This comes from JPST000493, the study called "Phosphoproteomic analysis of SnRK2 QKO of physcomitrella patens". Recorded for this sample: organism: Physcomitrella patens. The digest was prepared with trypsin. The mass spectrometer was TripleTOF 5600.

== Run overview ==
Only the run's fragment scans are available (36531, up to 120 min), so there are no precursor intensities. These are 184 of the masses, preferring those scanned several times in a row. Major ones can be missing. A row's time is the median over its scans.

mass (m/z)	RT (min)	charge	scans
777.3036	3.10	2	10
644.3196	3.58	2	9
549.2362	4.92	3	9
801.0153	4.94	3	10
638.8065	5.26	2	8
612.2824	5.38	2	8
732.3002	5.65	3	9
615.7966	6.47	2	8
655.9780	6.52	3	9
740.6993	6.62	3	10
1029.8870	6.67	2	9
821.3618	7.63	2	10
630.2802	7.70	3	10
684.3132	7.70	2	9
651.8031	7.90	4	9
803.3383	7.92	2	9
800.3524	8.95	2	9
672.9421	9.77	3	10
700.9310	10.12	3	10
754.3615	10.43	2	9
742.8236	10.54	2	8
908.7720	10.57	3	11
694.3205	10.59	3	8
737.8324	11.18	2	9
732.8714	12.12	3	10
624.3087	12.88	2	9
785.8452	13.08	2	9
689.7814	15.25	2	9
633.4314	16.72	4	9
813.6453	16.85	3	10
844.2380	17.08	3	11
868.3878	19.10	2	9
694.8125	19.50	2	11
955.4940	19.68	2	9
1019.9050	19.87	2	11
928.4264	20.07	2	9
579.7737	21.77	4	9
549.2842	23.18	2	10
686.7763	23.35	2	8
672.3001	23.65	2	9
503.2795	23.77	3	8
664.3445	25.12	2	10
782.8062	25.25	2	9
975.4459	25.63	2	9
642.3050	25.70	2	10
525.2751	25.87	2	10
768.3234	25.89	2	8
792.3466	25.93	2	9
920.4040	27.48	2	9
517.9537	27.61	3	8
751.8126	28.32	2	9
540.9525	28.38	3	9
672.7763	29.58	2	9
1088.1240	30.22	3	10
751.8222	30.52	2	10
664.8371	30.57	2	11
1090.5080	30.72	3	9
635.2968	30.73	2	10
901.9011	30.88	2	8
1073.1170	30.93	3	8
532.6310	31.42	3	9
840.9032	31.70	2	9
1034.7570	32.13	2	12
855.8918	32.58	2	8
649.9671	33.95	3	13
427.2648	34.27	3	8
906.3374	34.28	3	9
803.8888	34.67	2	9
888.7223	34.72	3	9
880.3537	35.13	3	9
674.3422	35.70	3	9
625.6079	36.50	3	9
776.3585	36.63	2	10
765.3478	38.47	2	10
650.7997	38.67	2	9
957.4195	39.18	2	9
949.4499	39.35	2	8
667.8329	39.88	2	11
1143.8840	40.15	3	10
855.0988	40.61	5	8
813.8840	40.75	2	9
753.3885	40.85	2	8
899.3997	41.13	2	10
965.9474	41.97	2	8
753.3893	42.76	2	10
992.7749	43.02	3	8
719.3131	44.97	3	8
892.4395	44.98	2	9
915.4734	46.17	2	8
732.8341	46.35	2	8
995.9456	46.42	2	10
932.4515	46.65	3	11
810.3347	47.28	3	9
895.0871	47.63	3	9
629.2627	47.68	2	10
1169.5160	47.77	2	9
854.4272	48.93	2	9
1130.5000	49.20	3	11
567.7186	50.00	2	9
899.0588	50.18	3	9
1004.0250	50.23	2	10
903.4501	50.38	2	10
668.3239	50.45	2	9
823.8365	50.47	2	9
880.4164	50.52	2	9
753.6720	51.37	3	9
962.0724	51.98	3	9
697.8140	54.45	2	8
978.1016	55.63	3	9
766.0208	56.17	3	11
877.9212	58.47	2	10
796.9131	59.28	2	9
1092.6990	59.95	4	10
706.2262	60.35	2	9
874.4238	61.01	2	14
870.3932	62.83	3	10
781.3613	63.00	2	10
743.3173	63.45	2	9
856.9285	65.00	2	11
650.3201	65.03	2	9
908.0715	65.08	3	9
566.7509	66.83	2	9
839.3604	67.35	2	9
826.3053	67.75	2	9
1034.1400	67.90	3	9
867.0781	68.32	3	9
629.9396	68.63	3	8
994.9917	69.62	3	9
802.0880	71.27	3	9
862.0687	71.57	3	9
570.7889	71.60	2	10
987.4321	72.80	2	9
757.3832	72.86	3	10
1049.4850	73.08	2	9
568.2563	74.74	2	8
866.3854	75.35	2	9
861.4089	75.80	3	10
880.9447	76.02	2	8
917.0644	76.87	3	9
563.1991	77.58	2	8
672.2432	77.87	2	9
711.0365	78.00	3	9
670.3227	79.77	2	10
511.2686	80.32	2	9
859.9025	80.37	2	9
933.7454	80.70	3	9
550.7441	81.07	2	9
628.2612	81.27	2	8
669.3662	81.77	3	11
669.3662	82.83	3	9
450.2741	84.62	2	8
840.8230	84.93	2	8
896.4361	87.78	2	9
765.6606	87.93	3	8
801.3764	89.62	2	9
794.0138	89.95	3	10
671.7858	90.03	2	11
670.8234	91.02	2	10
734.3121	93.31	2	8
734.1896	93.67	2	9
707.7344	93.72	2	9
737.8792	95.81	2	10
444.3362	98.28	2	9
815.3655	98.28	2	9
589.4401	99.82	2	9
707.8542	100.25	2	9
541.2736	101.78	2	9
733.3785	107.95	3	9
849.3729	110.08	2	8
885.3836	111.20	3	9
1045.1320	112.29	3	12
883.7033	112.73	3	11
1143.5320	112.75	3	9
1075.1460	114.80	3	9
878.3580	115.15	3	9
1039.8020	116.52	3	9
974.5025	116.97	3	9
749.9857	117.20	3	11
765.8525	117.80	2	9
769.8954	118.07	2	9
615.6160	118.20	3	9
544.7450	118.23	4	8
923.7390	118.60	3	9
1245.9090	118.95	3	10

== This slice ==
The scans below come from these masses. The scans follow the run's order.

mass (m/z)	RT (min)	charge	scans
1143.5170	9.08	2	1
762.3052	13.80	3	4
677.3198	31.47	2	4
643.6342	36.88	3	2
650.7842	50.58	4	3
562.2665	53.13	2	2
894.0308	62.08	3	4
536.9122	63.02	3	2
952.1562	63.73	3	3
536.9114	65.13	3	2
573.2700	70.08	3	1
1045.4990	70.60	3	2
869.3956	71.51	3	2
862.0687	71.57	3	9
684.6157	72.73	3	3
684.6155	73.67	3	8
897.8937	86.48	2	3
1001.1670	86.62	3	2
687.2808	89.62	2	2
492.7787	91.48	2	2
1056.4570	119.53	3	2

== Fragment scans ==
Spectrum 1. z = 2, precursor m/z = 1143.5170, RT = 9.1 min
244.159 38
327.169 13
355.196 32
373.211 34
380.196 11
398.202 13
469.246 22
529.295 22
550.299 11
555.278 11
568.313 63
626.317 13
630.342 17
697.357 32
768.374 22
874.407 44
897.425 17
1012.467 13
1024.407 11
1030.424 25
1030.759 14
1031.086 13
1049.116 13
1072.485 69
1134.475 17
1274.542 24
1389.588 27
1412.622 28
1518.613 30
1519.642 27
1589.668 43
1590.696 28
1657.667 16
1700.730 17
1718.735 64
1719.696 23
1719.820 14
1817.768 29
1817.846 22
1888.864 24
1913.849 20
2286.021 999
Assigned peaks: 327.169 -> b4 | 355.196 -> y3-H2O | 373.211 -> y3 | 380.196 -> b5-H2O | 398.202 -> b5 | 469.246 -> b6 | 529.295 -> y5 | 550.299 -> b7-H2O | 555.278 -> int PSAAVE | 568.313 -> b7 | 630.342 -> y6 | 697.357 -> b8 | 768.374 -> b9 | 874.407 -> y8 | 897.425 -> b10 | 1012.467 -> b11 | 1072.485 -> y21++ | 1389.588 -> y13 | 1412.622 -> b15 | 1589.668 -> y15 | 1700.730 -> y16-H2O | 1718.735 -> y16 | 1817.768 -> y17 | 1888.864 -> y18 | 1913.849 -> b20 | 2286.021 -> p
Likeliest peptide: AAPSAAVEAEDEGDVDETGVEPK
Estimated probability: 0.99

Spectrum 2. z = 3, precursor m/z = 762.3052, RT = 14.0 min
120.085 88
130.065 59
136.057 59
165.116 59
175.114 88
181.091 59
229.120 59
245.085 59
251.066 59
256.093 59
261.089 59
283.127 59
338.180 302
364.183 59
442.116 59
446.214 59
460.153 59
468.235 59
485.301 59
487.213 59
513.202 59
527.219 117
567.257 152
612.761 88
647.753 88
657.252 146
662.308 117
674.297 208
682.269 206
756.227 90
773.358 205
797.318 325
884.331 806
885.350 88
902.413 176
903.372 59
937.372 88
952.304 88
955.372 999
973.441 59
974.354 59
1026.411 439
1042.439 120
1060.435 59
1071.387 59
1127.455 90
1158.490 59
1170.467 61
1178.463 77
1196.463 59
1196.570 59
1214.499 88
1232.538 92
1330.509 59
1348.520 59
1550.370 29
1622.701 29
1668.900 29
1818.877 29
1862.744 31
Assigned peaks: 338.180 -> y2 | 487.213 -> b9-H3PO4++ | 527.219 -> b5-H3PO4 | 567.257 -> y4 | 657.252 -> b12-NH3++ | 674.297 -> b6-H3PO4 | 682.269 -> y5 | 773.358 -> b7-H3PO4 | 797.318 -> y6 | 884.331 -> y7 | 902.413 -> b8-H3PO4 | 937.372 -> y8-H2O | 955.372 -> y8 | 973.441 -> b9-H3PO4 | 974.354 -> b18++ | 1026.411 -> y9 | 1127.455 -> y10 | 1196.463 -> y11-H2O | 1214.499 -> y11 | 1232.538 -> b12-H3PO4 | 1330.509 -> b12
Likeliest peptide: GS(+79.97)REDFVEASTAASDDNDYR
Estimated probability: 0.99

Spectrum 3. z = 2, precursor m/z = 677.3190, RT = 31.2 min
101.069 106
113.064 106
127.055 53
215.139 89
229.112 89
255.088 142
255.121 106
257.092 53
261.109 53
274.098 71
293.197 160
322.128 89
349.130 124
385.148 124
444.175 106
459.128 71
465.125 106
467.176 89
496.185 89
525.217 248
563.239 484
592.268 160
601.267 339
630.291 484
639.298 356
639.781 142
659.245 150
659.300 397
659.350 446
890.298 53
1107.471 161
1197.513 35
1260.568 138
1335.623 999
Assigned peaks: no ion series assigned
Likeliest peptide: unknown

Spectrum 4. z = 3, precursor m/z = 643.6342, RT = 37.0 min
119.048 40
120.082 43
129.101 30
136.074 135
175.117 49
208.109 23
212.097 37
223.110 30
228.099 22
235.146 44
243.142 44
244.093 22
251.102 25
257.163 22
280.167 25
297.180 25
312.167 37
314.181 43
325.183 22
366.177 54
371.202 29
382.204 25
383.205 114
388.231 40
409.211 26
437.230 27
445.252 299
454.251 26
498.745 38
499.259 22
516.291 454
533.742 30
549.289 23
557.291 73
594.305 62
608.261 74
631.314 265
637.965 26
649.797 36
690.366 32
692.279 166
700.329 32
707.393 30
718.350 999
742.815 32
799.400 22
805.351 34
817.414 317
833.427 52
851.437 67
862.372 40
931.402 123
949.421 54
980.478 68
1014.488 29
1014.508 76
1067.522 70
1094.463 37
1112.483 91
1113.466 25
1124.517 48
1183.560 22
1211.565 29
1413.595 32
Assigned peaks: 136.074 -> immonium Y | 175.117 -> y1 | 243.142 -> b2 | 244.093 -> int DAG | 251.102 -> int SY | 257.163 -> y2-NH3 | 312.167 -> b3-H3PO4 | 314.181 -> y3-NH3 | 371.202 -> y4-NH3 | 383.205 -> b4-H3PO4 | 388.231 -> y4 | 409.211 -> y9++ | 445.252 -> y5 | 499.259 -> y6-NH3 | 516.291 -> y6 | 557.291 -> b11-H3PO4++ | 594.305 -> b6-H3PO4 | 631.314 -> y7 | 637.965 -> p-NH3+++ | 649.797 -> b12++ | 692.279 -> b6 | 700.329 -> y8-H2O | 707.393 -> b7-H3PO4 | 718.350 -> y8 | 742.815 -> b14++ | 799.400 -> y9-H2O | 805.351 -> b7 | 817.414 -> y9 | 851.437 -> b9-H3PO4 | 862.372 -> b8 | 931.402 -> b9-H2O | 949.421 -> b9 | 980.478 -> y10 | 1014.508 -> b10-H3PO4 | 1067.522 -> y11 | 1094.463 -> b10-H2O | 1112.483 -> b10 | 1124.517 -> y12 | 1211.565 -> b11 | 1413.595 -> b13
Likeliest peptide: KNS(+79.97)APNLGSYVSDAGGGVR
Estimated probability: 0.99

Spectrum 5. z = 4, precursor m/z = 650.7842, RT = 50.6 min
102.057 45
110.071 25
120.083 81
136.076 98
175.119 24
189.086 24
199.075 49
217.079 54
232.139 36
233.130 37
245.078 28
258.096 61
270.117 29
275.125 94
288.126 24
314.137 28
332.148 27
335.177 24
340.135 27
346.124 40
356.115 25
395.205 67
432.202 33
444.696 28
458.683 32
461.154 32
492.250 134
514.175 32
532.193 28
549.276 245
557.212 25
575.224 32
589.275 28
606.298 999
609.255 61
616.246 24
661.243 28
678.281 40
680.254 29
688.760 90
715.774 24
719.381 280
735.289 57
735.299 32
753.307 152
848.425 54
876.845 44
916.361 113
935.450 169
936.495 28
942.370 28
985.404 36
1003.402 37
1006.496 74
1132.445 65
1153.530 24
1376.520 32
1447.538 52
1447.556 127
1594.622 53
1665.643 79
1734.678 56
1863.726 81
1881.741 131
Assigned peaks: 110.071 -> immonium H | 120.083 -> immonium F | 136.076 -> immonium Y | 175.119 -> y1 | 232.139 -> y2 | 245.078 -> int ED | 275.125 -> b2 | 314.137 -> b3-H2O | 332.148 -> b3 | 340.135 -> b6-NH3++ | 346.124 -> int SEE | 395.205 -> y3 | 458.683 -> b8++ | 461.154 -> int SEED | 492.250 -> y4 | 549.276 -> y5 | 589.275 -> y6-NH3 | 606.298 -> y6 | 609.255 -> b5 | 678.281 -> b6-H2O | 680.254 -> b12-NH3++ | 688.760 -> b12++ | 715.774 -> b13-NH3++ | 719.381 -> y7 | 735.299 -> b7-H2O | 753.307 -> b7 | 848.425 -> y8 | 876.845 -> b16++ | 916.361 -> b8 | 935.450 -> y9 | 985.404 -> b9-H2O | 1003.402 -> b9 | 1006.496 -> y10 | 1132.445 -> b10 | 1376.520 -> b12 | 1447.556 -> b13 | 1594.622 -> b14 | 1665.643 -> b15 | 1734.678 -> b16-H2O | 1863.726 -> b17-H2O | 1881.741 -> b17
Likeliest peptide: HHGYNSGYSEEDAFASELGGPYGR
Estimated probability: 0.99

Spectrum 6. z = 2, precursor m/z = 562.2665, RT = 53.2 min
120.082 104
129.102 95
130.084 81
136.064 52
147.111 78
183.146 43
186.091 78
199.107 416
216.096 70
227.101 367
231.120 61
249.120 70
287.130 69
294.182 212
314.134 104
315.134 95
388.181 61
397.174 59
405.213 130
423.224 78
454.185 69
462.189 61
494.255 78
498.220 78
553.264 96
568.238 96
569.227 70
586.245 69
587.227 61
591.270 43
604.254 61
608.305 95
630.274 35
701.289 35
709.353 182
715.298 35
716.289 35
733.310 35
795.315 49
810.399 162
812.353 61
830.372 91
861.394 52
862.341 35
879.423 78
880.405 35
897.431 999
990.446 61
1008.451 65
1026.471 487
Assigned peaks: 120.082 -> immonium F | 129.102 -> y1-H2O | 130.084 -> y1-NH3 | 147.111 -> y1 | 199.107 -> a2 | 216.096 -> int TN | 227.101 -> b2 | 294.182 -> y2 | 314.134 -> b3 | 388.181 -> int TTNA | 397.174 -> b4-H2O | 405.213 -> y3-H2O | 423.224 -> y3 | 494.255 -> y4 | 498.220 -> b5-H2O | 553.264 -> p-H2O++ | 608.305 -> y5 | 630.274 -> b6 | 709.353 -> y6 | 810.399 -> y7 | 879.423 -> y8-H2O | 880.405 -> y8-NH3 | 897.431 -> y8 | 1026.471 -> y9
Likeliest peptide: PESTTNAEFK
Estimated probability: 0.99

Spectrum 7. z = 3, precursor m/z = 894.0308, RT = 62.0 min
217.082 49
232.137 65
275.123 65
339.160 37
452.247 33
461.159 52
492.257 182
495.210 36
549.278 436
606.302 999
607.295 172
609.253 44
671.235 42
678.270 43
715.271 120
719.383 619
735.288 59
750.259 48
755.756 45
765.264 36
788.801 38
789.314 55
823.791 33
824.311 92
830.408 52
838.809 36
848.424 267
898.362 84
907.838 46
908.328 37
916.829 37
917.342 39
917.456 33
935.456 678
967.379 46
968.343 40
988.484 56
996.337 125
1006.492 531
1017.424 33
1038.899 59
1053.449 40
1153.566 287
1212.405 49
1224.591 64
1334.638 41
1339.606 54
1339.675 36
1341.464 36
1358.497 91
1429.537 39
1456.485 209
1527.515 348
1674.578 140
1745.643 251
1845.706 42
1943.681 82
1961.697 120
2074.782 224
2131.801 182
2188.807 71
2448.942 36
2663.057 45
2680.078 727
Compared with scan 5, this peptide measures about 79.96 Da heavier. Shared peaks include that scan's y2, y4, y5, y6, y7, y8, y9 and y10. Moved by the same mass: that scan's b8 to 996.337, b10 to 1212.405, b12 to 1456.485, b13 to 1527.515, b14 to 1674.578.
Assigned peaks: 217.082 -> int SE | 232.137 -> y2 | 275.123 -> b2 | 492.257 -> y4 | 495.210 -> b4 | 549.278 -> y5 | 606.302 -> y6 | 609.253 -> b5 | 671.235 -> b11++ | 678.270 -> b6-H3PO4 | 715.271 -> b13-H3PO4++ | 719.383 -> y7 | 735.288 -> b7-H3PO4 | 755.756 -> b13-NH3++ | 788.801 -> b14-H3PO4++ | 830.408 -> y8-H2O | 848.424 -> y8 | 898.362 -> b8-H3PO4 | 908.328 -> b16-NH3++ | 916.829 -> b16++ | 917.456 -> y9-H2O | 935.456 -> y9 | 968.343 -> a8 | 988.484 -> y10-H2O | 996.337 -> b8 | 1006.492 -> y10 | 1017.424 -> b19-H3PO4++ | 1153.566 -> y11 | 1212.405 -> b10 | 1224.591 -> y12 | 1341.464 -> b11 | 1358.497 -> b12-H3PO4 | 1429.537 -> b13-H3PO4 | 1456.485 -> b12 | 1527.515 -> b13 | 1674.578 -> b14 | 1745.643 -> b15 | 1943.681 -> b17-H2O | 1961.697 -> b17 | 2074.782 -> b18 | 2131.801 -> b19 | 2188.807 -> b20 | 2448.942 -> b22 | 2680.078 -> p
Likeliest peptide: HHGYNS(+79.97)GYSEEDAFASELGGPYGR
Estimated probability: 0.95

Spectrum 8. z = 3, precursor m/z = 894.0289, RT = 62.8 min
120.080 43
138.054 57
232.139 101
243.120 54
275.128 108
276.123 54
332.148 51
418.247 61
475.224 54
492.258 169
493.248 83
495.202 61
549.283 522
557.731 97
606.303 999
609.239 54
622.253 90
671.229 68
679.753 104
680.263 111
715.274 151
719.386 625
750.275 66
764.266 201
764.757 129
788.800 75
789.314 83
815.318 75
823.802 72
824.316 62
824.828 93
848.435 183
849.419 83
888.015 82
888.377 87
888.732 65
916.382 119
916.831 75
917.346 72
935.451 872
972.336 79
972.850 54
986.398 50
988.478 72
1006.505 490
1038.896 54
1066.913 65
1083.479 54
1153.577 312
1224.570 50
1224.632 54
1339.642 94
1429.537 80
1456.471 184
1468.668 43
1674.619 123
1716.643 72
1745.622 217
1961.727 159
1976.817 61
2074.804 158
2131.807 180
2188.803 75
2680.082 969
The same precursor as scan 7. A modification may sit on another residue here, which would move the fragments between the two sites. The peaks in common include scan 7's y4, y5, y6, y7, y8, y9, y10 and y11.
Assigned peaks: 120.080 -> immonium F | 232.139 -> y2 | 275.128 -> b2 | 332.148 -> b3 | 475.224 -> y4-NH3 | 492.258 -> y4 | 495.202 -> b4 | 549.283 -> y5 | 557.731 -> b10-H3PO4++ | 606.303 -> y6 | 622.253 -> b11-H3PO4++ | 671.229 -> b11++ | 679.753 -> b12-H3PO4++ | 715.274 -> b13-H3PO4++ | 719.386 -> y7 | 764.266 -> b13++ | 788.800 -> b14-H3PO4++ | 824.316 -> b15-H3PO4++ | 848.435 -> y8 | 888.015 -> p-H2O+++ | 888.377 -> a8 | 916.382 -> b8 | 916.831 -> b16++ | 935.451 -> y9 | 972.336 -> b17-H2O++ | 972.850 -> b17-NH3++ | 988.478 -> y10-H2O | 1006.505 -> y10 | 1153.577 -> y11 | 1339.642 -> y13 | 1429.537 -> b13-H3PO4 | 1456.471 -> b12 | 1468.668 -> y14 | 1674.619 -> b14 | 1745.622 -> b15 | 1961.727 -> b17 | 1976.817 -> b18-H3PO4 | 2074.804 -> b18 | 2131.807 -> b19 | 2188.803 -> b20 | 2680.082 -> p
Likeliest peptide: HHGYNSGYS(+79.97)EEDAFASELGGPYGR
Estimated probability: 0.80
Not ruled out: HHGYNS(+79.97)GYSEEDAFASELGGPYGR - 0.15
The site of the modification is ambiguous.

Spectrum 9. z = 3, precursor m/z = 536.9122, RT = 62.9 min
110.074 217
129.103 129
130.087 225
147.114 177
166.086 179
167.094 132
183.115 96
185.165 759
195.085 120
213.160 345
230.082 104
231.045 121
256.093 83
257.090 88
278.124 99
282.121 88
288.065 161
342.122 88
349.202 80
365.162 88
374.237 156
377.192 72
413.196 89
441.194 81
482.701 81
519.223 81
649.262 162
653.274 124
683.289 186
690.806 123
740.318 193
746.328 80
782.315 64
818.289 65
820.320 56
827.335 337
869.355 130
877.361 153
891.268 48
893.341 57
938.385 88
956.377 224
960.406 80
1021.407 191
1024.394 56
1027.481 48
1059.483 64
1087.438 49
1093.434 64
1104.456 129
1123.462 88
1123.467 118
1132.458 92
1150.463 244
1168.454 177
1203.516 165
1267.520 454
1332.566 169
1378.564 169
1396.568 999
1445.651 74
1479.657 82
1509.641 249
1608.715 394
Assigned peaks: 110.074 -> immonium H | 129.103 -> y1-H2O | 130.087 -> y1-NH3 | 147.114 -> y1 | 185.165 -> a2 | 213.160 -> b2 | 282.121 -> int GHS | 342.122 -> int M(+15.99)GH | 374.237 -> y4 | 441.194 -> int VM(+15.99)GH | 649.262 -> y10++ | 746.328 -> y12-H2O++ | 782.315 -> y5 | 869.355 -> y6 | 938.385 -> y7-H2O | 956.377 -> y7 | 1093.434 -> y8 | 1132.458 -> y9-H2O | 1150.463 -> y9 | 1332.566 -> y11-CH4SO | 1378.564 -> y11-H2O | 1396.568 -> y11 | 1445.651 -> y12-CH4SO | 1509.641 -> y12 | 1608.715 -> p
Likeliest peptide: VIVM(+15.99)GHSSC(+305.07)GGIK
Estimated probability: 0.90

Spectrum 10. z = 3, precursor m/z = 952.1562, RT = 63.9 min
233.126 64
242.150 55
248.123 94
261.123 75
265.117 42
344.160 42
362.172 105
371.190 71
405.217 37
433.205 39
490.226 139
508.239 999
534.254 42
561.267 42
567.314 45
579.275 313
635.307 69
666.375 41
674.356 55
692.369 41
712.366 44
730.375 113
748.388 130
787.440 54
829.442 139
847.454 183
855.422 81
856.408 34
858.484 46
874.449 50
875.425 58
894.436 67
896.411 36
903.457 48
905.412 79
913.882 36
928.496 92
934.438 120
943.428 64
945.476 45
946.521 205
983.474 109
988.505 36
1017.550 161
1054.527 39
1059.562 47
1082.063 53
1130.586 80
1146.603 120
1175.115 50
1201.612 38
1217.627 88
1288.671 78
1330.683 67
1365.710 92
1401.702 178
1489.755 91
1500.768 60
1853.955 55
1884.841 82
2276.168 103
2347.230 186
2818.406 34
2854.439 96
Assigned peaks: 233.126 -> int PY-CO | 242.150 -> b3 | 248.123 -> y3 | 261.123 -> int PY | 265.117 -> int YT | 344.160 -> int PYT-H2O | 362.172 -> int PYT | 371.190 -> b4 | 433.205 -> int APYT | 490.226 -> y5-H2O | 508.239 -> y5 | 534.254 -> b5 | 561.267 -> y6-H2O | 579.275 -> y6 | 635.307 -> b6 | 674.356 -> y7-H2O | 692.369 -> y7 | 730.375 -> b7-H2O | 748.388 -> b7 | 829.442 -> b8-H2O | 847.454 -> b8 | 855.422 -> y8 | 928.496 -> b9-H2O | 946.521 -> b9 | 983.474 -> y9 | 1017.550 -> b10 | 1146.603 -> b11 | 1217.627 -> b12 | 1288.671 -> b13 | 1365.710 -> y13 | 1489.755 -> b15 | 1853.955 -> b19-H2O | 2276.168 -> b22 | 2347.230 -> b23 | 2854.439 -> p
Likeliest peptide: GALEYTIVVAEAANSPATLQYLAPYTGA
Estimated probability: 0.99

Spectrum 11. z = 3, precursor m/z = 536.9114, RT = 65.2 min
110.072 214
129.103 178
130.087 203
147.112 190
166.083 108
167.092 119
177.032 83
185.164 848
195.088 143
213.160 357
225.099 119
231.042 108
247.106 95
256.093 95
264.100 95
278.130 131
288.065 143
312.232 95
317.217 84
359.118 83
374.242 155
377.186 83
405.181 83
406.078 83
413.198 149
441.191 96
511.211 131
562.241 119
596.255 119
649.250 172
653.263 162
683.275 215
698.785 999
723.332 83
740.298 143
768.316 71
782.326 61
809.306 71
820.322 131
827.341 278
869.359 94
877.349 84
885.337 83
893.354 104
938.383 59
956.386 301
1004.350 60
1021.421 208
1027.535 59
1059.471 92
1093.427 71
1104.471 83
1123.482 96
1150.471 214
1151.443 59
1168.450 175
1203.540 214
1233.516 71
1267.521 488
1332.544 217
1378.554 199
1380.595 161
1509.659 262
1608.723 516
Same precursor as scan 9, but 2 min later. Recurring here: scan 9's y4, y5, y6, y7, y8, y9, y10++ and y12.
Assigned peaks: 110.072 -> immonium H | 129.103 -> y1-H2O | 130.087 -> y1-NH3 | 147.112 -> y1 | 167.092 -> int GH-CO | 185.164 -> a2 | 195.088 -> int GH | 213.160 -> b2 | 225.099 -> int HS | 312.232 -> b3 | 317.217 -> y3 | 374.242 -> y4 | 441.191 -> int VM(+15.99)GH | 649.250 -> y10++ | 698.785 -> y11++ | 782.326 -> y5 | 869.359 -> y6 | 938.383 -> y7-H2O | 956.386 -> y7 | 1093.427 -> y8 | 1150.471 -> y9 | 1378.554 -> y11-H2O | 1509.659 -> y12 | 1608.723 -> p
Likeliest peptide: VIVM(+15.99)GHSSC(+305.07)GGIK
Estimated probability: 0.90

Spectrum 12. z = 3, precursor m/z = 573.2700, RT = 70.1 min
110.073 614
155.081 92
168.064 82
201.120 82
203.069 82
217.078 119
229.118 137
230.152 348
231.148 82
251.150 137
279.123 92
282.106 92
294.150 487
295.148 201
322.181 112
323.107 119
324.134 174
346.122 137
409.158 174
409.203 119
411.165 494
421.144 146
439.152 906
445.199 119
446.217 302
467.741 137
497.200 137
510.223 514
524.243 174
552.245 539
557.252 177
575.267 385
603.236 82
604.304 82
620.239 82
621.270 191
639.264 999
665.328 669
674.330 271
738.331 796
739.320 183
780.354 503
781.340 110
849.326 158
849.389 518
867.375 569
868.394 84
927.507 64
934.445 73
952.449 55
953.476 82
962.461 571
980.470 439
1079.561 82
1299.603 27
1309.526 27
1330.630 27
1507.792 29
Assigned peaks: 110.073 -> immonium H | 203.069 -> a2 | 229.118 -> int LD | 230.152 -> y2-CH4SO | 251.150 -> int HL | 294.150 -> y2 | 411.165 -> a4 | 421.144 -> b4-H2O | 439.152 -> b4 | 510.223 -> y4 | 524.243 -> a5 | 552.245 -> b5 | 575.267 -> y10-NH3++ | 639.264 -> y5 | 665.328 -> b6 | 738.331 -> y6 | 780.354 -> b7 | 849.389 -> b8-H2O | 867.375 -> b8 | 962.461 -> b9-H2O | 980.470 -> b9
Likeliest peptide: DDAHLLDSLVETDM(+15.99)K
Estimated probability: 0.99

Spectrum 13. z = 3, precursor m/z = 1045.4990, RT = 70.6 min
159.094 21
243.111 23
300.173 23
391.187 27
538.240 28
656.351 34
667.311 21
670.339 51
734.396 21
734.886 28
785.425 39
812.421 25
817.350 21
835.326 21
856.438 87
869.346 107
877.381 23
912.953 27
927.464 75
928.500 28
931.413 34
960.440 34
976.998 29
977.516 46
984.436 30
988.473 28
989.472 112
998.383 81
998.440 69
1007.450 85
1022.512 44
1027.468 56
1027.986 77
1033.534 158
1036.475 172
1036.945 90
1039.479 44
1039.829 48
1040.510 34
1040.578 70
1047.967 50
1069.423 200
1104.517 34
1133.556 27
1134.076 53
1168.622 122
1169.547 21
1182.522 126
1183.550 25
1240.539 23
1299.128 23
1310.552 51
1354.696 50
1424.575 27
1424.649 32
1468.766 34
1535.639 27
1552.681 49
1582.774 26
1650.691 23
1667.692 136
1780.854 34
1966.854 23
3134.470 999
Assigned peaks: 159.094 -> immonium W | 391.187 -> y3 | 538.240 -> y4 | 656.351 -> b6 | 734.396 -> b13++ | 856.438 -> b8 | 869.346 -> y7 | 912.953 -> b16++ | 927.464 -> b9 | 976.998 -> b17++ | 998.383 -> y8 | 1033.534 -> b18++ | 1039.479 -> p-H2O+++ | 1039.829 -> p-NH3+++ | 1040.578 -> b10 | 1047.967 -> y17++ | 1069.423 -> y9 | 1104.517 -> y18++ | 1133.556 -> b20++ | 1168.622 -> b11 | 1182.522 -> y10 | 1299.128 -> b23++ | 1310.552 -> y11 | 1354.696 -> b12 | 1535.639 -> y13-NH3 | 1552.681 -> y13 | 1650.691 -> y14-NH3 | 1667.692 -> y14 | 1966.854 -> y16 | 3134.470 -> p
Likeliest peptide: KIEDAVEAAIQWLDQNQLAESDEFEDK
Estimated probability: 0.99

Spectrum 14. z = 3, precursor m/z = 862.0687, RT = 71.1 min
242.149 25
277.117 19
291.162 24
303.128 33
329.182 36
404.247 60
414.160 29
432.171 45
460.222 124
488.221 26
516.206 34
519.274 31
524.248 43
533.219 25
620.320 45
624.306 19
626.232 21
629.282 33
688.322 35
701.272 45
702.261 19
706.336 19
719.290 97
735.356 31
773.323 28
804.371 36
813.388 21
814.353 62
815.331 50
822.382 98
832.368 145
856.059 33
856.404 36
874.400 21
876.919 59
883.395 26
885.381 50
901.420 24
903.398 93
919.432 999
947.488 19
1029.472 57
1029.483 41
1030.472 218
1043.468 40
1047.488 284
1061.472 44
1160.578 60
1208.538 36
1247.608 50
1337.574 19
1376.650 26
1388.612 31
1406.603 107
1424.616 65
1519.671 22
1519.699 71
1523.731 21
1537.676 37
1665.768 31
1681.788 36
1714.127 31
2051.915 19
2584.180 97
Assigned peaks: 242.149 -> int IQ | 277.117 -> int FE | 291.162 -> y3 | 303.128 -> b3 | 329.182 -> int SIQ | 404.247 -> y4 | 414.160 -> b4-H2O | 432.171 -> b4 | 460.222 -> y9++ | 519.274 -> y5 | 524.248 -> y10++ | 533.219 -> b5 | 620.320 -> y6 | 624.306 -> y12++ | 701.272 -> b7-H2O | 702.261 -> b7-NH3 | 719.290 -> b7 | 735.356 -> y7 | 804.371 -> y8-H2O | 814.353 -> b8-H2O | 815.331 -> b8-NH3 | 822.382 -> y8 | 832.368 -> b8 | 856.059 -> p-H2O+++ | 856.404 -> p-NH3+++ | 876.919 -> y17++ | 885.381 -> b9-H2O | 901.420 -> y9-H2O | 903.398 -> b9 | 919.432 -> y9 | 1029.483 -> y10-H2O | 1030.472 -> y10-NH3 | 1043.468 -> b11-H2O | 1047.488 -> y10 | 1061.472 -> b11 | 1160.578 -> y11 | 1208.538 -> b12 | 1247.608 -> y12 | 1337.574 -> b13 | 1376.650 -> y13 | 1406.603 -> b14-H2O | 1424.616 -> b14 | 1519.699 -> b15-H2O | 1523.731 -> y14 | 1537.676 -> b15 | 1665.768 -> b16 | 1681.788 -> y16 | 2584.180 -> p
Likeliest peptide: SNTETGEIAGTFESIQPSDTDLGSK
Estimated probability: 0.99

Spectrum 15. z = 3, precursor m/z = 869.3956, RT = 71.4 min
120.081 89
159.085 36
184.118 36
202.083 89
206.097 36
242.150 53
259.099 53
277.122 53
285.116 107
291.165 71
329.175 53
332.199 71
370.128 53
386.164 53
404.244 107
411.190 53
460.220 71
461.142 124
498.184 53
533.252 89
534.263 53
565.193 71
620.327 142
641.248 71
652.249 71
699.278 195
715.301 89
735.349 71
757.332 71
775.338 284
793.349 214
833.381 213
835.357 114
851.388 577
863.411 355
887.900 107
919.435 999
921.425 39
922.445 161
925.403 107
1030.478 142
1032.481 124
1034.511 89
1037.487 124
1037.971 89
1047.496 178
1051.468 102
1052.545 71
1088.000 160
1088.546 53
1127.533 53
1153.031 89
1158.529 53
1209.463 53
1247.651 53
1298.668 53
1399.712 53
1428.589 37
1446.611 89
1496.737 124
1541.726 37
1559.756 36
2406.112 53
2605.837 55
Assigned peaks: 120.081 -> immonium F | 202.083 -> b2 | 242.150 -> int IAG | 285.116 -> b3-H2O | 291.165 -> y3 | 404.244 -> y4 | 460.220 -> y9++ | 620.327 -> y6 | 735.349 -> y7 | 887.900 -> y17++ | 919.435 -> y9 | 1030.478 -> y10-NH3 | 1037.487 -> y20++ | 1047.496 -> y10 | 1088.000 -> y21++ | 1428.589 -> b14-H2O | 1446.611 -> b14
Likeliest peptide: SNTETGEIAGTFESIQPSDTDLGSK, carrying a sodium ion in place of a proton (+21.982 Da) at an undetermined site
Estimated probability: 0.40
Not ruled out: none of these - 0.60

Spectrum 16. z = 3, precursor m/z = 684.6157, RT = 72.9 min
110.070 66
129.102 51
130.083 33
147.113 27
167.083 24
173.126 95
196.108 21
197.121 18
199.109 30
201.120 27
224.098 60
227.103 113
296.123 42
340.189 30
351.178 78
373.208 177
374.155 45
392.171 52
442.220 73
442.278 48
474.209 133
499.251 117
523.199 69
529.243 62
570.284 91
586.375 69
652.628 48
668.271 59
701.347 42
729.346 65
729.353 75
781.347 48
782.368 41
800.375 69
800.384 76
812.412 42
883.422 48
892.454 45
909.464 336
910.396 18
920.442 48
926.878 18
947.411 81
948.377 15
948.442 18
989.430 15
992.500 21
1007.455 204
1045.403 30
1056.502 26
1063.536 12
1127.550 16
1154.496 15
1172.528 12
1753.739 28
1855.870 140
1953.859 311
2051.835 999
Assigned peaks: 110.070 -> immonium H | 129.102 -> y1-H2O | 147.113 -> y1 | 173.126 -> a2 | 201.120 -> b2 | 340.189 -> int PEL | 373.208 -> y3 | 474.209 -> b9-H3PO4++ | 499.251 -> y5-H3PO4 | 523.199 -> b9++ | 570.284 -> y6-H3PO4 | 668.271 -> y6 | 729.346 -> b7-H3PO4 | 781.347 -> y7 | 800.375 -> b8-H3PO4 | 812.412 -> y8-H3PO4 | 909.464 -> y9-H3PO4 | 910.396 -> y8 | 947.411 -> b9-H3PO4 | 989.430 -> y9-H2O | 1007.455 -> y9 | 1045.403 -> b9 | 1056.502 -> y10-H3PO4 | 1127.550 -> y11-H3PO4 | 1154.496 -> y10 | 1753.739 -> y16-H3PO4 | 2051.835 -> p
Likeliest peptide: TVS(+79.97)HGQHAM(+15.99)PELAGS(+79.97)PEK
Estimated probability: 0.90
Not ruled out: T(+79.97)VSHGQHAM(+15.99)PELAGS(+79.97)PEK - 0.05
The site of the modification is ambiguous.

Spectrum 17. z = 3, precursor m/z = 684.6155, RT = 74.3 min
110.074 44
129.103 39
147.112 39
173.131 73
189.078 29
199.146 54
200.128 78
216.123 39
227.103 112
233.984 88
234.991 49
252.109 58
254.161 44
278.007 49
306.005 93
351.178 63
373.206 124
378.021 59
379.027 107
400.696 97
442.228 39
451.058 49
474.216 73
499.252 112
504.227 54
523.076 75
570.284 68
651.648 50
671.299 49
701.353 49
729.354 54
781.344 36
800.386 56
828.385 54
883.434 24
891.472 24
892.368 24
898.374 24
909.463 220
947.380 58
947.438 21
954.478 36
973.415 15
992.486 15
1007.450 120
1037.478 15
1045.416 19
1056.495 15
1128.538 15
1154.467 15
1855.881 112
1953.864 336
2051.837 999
The same precursor as scan 16. The peaks in common include that scan's y1, y3, y7 and y9.
Assigned peaks: 110.074 -> immonium H | 129.103 -> y1-H2O | 147.112 -> y1 | 173.131 -> a2 | 373.206 -> y3 | 400.696 -> b8-H3PO4++ | 442.228 -> y4-H3PO4 | 474.216 -> b9-H3PO4++ | 499.252 -> y5-H3PO4 | 504.227 -> y9++ | 570.284 -> y6-H3PO4 | 729.354 -> b7-H3PO4 | 781.344 -> y7 | 800.386 -> b8-H3PO4 | 892.368 -> y8-H2O | 898.374 -> b8 | 909.463 -> y9-H3PO4 | 1007.450 -> y9 | 1056.495 -> y10-H3PO4 | 1154.467 -> y10
Likeliest peptide: TVS(+79.97)HGQHAM(+15.99)PELAGS(+79.97)PEK
Estimated probability: 0.55
Not ruled out: T(+79.97)VSHGQHAM(+15.99)PELAGS(+79.97)PEK - 0.45
The site of the modification is ambiguous.

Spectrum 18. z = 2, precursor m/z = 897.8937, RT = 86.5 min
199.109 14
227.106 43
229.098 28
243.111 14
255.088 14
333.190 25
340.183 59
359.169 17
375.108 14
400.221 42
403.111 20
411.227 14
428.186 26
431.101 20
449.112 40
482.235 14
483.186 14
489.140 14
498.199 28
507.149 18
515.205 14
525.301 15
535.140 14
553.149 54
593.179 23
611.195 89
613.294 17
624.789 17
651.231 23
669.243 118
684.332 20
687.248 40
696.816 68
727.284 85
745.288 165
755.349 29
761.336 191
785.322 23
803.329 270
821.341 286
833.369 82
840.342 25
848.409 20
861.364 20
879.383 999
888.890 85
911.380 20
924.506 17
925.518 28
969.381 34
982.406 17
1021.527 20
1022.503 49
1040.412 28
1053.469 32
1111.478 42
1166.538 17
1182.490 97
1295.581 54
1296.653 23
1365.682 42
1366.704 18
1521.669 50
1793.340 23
Assigned peaks: 333.190 -> y2 | 613.294 -> b5 | 684.332 -> b6 | 761.336 -> y11++ | 888.890 -> p-H2O++ | 969.381 -> y5 | 1040.412 -> y6 | 1182.490 -> y8 | 1295.581 -> y9 | 1521.669 -> y11
Likeliest peptide: WSPELAAAC(+305.07)EVWK
Estimated probability: 0.85
Not ruled out: none of these - 0.15

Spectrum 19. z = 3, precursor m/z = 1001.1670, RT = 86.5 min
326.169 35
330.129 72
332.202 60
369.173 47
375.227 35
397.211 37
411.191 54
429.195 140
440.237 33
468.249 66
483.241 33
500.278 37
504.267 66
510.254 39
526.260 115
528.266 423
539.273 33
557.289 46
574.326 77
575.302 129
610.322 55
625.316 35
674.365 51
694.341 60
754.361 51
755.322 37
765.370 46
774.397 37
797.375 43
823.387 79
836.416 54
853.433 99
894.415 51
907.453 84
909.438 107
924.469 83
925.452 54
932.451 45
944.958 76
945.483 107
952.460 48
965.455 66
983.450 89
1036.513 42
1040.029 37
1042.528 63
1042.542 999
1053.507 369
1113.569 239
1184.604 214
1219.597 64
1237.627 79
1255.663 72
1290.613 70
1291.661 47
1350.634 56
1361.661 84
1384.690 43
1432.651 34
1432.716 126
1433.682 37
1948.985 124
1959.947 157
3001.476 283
Assigned peaks: 326.169 -> int VPE | 330.129 -> b3 | 369.173 -> int AAPE | 375.227 -> y3 | 411.191 -> b4-H2O | 429.195 -> b4 | 504.267 -> y4 | 510.254 -> b5-H2O | 528.266 -> b5 | 557.289 -> y11++ | 575.302 -> y5 | 625.316 -> b6 | 674.365 -> y6 | 754.361 -> b7 | 853.433 -> b8 | 924.469 -> b9 | 945.483 -> y9 | 1042.542 -> y10 | 1053.507 -> b10 | 1113.569 -> y11 | 1184.604 -> y12 | 1237.627 -> y25++ | 1255.663 -> y13 | 1350.634 -> b13 | 1384.690 -> y14 | 1948.985 -> y20 | 1959.947 -> b20 | 3001.476 -> p
Likeliest peptide: EAEVVPEVAEPEAPVAEAAAPEAAVAEEVK
Estimated probability: 0.99

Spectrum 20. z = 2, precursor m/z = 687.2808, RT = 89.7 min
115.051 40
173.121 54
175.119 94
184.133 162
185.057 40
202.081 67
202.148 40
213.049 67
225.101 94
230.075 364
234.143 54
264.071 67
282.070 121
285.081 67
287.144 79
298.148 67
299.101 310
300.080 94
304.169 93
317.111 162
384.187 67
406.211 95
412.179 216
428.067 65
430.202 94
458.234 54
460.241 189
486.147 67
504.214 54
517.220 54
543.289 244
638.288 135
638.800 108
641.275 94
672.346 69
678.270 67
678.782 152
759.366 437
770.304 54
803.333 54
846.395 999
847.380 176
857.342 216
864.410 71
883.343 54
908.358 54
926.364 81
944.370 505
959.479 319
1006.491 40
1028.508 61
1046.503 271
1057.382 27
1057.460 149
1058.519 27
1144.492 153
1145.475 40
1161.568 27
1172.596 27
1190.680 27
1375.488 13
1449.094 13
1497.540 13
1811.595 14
Assigned peaks: 175.119 -> y1 | 202.081 -> a2 | 213.049 -> b2-NH3 | 230.075 -> b2 | 299.101 -> b3-H2O | 300.080 -> b3-NH3 | 317.111 -> b3 | 412.179 -> b4-H2O | 517.220 -> b5 | 543.289 -> y5-H3PO4 | 638.288 -> p-H3PO4++ | 641.275 -> y5 | 678.270 -> p-H2O++ | 678.782 -> p-NH3++ | 759.366 -> y7-H3PO4 | 770.304 -> y6 | 846.395 -> y8-H3PO4 | 857.342 -> y7 | 926.364 -> y8-H2O | 944.370 -> y8 | 959.479 -> y9-H3PO4 | 1046.503 -> y10-H3PO4 | 1057.460 -> y9 | 1144.492 -> y10
Likeliest peptide: NDSLSSEGS(+79.97)LER
Estimated probability: 0.99

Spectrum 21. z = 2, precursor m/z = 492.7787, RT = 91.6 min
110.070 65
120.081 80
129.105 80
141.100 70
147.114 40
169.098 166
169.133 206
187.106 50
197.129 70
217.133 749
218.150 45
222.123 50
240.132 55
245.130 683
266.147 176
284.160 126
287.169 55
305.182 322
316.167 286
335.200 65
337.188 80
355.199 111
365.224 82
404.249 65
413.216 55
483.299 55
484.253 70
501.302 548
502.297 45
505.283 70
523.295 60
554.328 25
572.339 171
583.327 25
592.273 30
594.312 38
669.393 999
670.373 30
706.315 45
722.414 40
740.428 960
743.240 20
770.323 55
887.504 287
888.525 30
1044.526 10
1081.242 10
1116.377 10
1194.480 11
Assigned peaks: 120.081 -> immonium F | 147.114 -> y1 | 169.098 -> int AP | 169.133 -> int PV-CO | 187.106 -> int VS | 197.129 -> int PV | 217.133 -> a2 | 218.150 -> y2 | 240.132 -> int APA | 245.130 -> b2 | 266.147 -> int PAP | 284.160 -> int PVS | 287.169 -> y3-H2O | 305.182 -> y3 | 316.167 -> b3 | 335.200 -> y7++ | 337.188 -> int APAP | 355.199 -> int APVS | 404.249 -> y4 | 413.216 -> b4 | 483.299 -> y5-H2O | 484.253 -> b5 | 501.302 -> y5 | 554.328 -> y6-H2O | 572.339 -> y6 | 669.393 -> y7 | 722.414 -> y8-H2O | 740.428 -> y8 | 887.504 -> y9
Likeliest peptide: PFAPAPVSAK
Estimated probability: 0.99

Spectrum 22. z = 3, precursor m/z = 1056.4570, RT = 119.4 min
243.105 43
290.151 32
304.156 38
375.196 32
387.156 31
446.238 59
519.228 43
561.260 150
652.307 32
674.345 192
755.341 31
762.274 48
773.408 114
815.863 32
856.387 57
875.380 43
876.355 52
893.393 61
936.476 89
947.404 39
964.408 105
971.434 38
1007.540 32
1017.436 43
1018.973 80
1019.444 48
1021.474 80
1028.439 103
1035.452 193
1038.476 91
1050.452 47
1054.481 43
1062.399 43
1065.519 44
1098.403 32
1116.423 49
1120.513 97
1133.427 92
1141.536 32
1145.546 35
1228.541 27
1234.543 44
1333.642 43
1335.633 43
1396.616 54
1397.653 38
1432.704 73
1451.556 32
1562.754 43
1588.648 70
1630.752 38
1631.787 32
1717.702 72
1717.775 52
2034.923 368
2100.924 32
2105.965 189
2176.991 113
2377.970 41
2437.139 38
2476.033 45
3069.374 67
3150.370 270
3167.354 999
Assigned peaks: 243.105 -> y2 | 519.228 -> y4 | 755.341 -> y6 | 815.863 -> y15++ | 856.387 -> y7 | 893.393 -> b9-H3PO4 | 964.408 -> b10-H3PO4 | 971.434 -> y8 | 1028.439 -> y9 | 1035.452 -> b11-H3PO4 | 1050.452 -> p-H2O+++ | 1062.399 -> b10 | 1116.423 -> b11-NH3 | 1133.427 -> b11 | 1141.536 -> y10 | 1145.546 -> y22++ | 1228.541 -> y11 | 1630.752 -> y15 | 1717.775 -> y16 | 2034.923 -> y19 | 2105.965 -> y20 | 2176.991 -> y21 | 2437.139 -> y23 | 3167.354 -> p
Likeliest peptide: NGSM(+15.99)S(+79.97)GTFLAAPGYSPSFASLGDTHVFESH
Estimated probability: 0.45
Not ruled out: NGS(+79.97)M(+15.99)SGTFLAAPGYSPSFASLGDTHVFESH - 0.40; NGSM(+15.99)SGT(+79.97)FLAAPGYSPSFASLGDTHVFESH - 0.10
The site of the modification is ambiguous.

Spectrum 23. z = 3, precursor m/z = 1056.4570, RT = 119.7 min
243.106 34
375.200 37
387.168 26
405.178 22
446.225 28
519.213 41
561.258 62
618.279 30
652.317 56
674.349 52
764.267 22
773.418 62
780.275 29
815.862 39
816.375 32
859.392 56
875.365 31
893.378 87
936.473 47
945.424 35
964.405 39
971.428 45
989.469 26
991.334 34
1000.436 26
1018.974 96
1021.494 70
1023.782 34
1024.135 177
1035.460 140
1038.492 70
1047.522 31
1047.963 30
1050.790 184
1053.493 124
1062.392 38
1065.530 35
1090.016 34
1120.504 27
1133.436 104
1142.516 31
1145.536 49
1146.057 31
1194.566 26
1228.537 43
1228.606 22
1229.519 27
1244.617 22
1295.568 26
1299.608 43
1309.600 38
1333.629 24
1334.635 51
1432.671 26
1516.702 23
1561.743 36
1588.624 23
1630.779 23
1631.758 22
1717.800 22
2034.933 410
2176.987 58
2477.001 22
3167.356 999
Assigned peaks: 243.106 -> y2 | 405.178 -> int PGYS | 519.213 -> y4 | 618.279 -> y5 | 859.392 -> y16++ | 893.378 -> b9-H3PO4 | 964.405 -> b10-H3PO4 | 971.428 -> y8 | 1023.782 -> p-H3PO4+++ | 1035.460 -> b11-H3PO4 | 1050.790 -> p-NH3+++ | 1053.493 -> y20++ | 1062.392 -> b10 | 1133.436 -> b11 | 1145.536 -> y22++ | 1228.537 -> y11 | 1299.608 -> y12 | 1630.779 -> y15 | 1717.800 -> y16 | 2034.933 -> y19 | 2176.987 -> y21 | 3167.356 -> p
Likeliest peptide: NGSM(+15.99)S(+79.97)GTFLAAPGYSPSFASLGDTHVFESH
Estimated probability: 0.35
Not ruled out: NGS(+79.97)M(+15.99)SGTFLAAPGYSPSFASLGDTHVFESH - 0.30; NGSM(+15.99)SGT(+79.97)FLAAPGYSPSFASLGDTHVFESH - 0.25
The site of the modification is ambiguous.

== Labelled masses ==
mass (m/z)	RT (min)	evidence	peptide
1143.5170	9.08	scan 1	AAPSAAVEAEDEGDVDETGVEPK
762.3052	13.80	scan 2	GS(+79.97)REDFVEASTAASDDNDYR
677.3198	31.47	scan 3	unlabelled
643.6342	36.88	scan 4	KNS(+79.97)APNLGSYVSDAGGGVR
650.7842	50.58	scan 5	HHGYNSGYSEEDAFASELGGPYGR
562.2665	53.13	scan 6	PESTTNAEFK
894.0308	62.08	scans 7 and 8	HHGYNS(+79.97)GYSEEDAFASELGGPYGR
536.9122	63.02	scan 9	VIVM(+15.99)GHSSC(+305.07)GGIK
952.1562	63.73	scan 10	GALEYTIVVAEAANSPATLQYLAPYTGA
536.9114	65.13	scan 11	VIVM(+15.99)GHSSC(+305.07)GGIK
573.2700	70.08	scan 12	DDAHLLDSLVETDM(+15.99)K
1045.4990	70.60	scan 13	KIEDAVEAAIQWLDQNQLAESDEFEDK
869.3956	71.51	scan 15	SNTETGEIAGTFESIQPSDTDLGSK with a sodium ion in place of a proton (+21.982 Da); the site is not settled (only a guess)
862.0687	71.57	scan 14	SNTETGEIAGTFESIQPSDTDLGSK
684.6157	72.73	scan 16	TVS(+79.97)HGQHAM(+15.99)PELAGS(+79.97)PEK (site uncertain)
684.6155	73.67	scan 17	TVS(+79.97)HGQHAM(+15.99)PELAGS(+79.97)PEK (site uncertain)
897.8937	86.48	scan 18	WSPELAAAC(+305.07)EVWK
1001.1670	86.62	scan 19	EAEVVPEVAEPEAPVAEAAAPEAAVAEEVK
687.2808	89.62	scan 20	NDSLSSEGS(+79.97)LER
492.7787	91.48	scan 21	PFAPAPVSAK
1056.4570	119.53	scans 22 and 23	NGSM(+15.99)S(+79.97)GTFLAAPGYSPSFASLGDTHVFESH (site uncertain)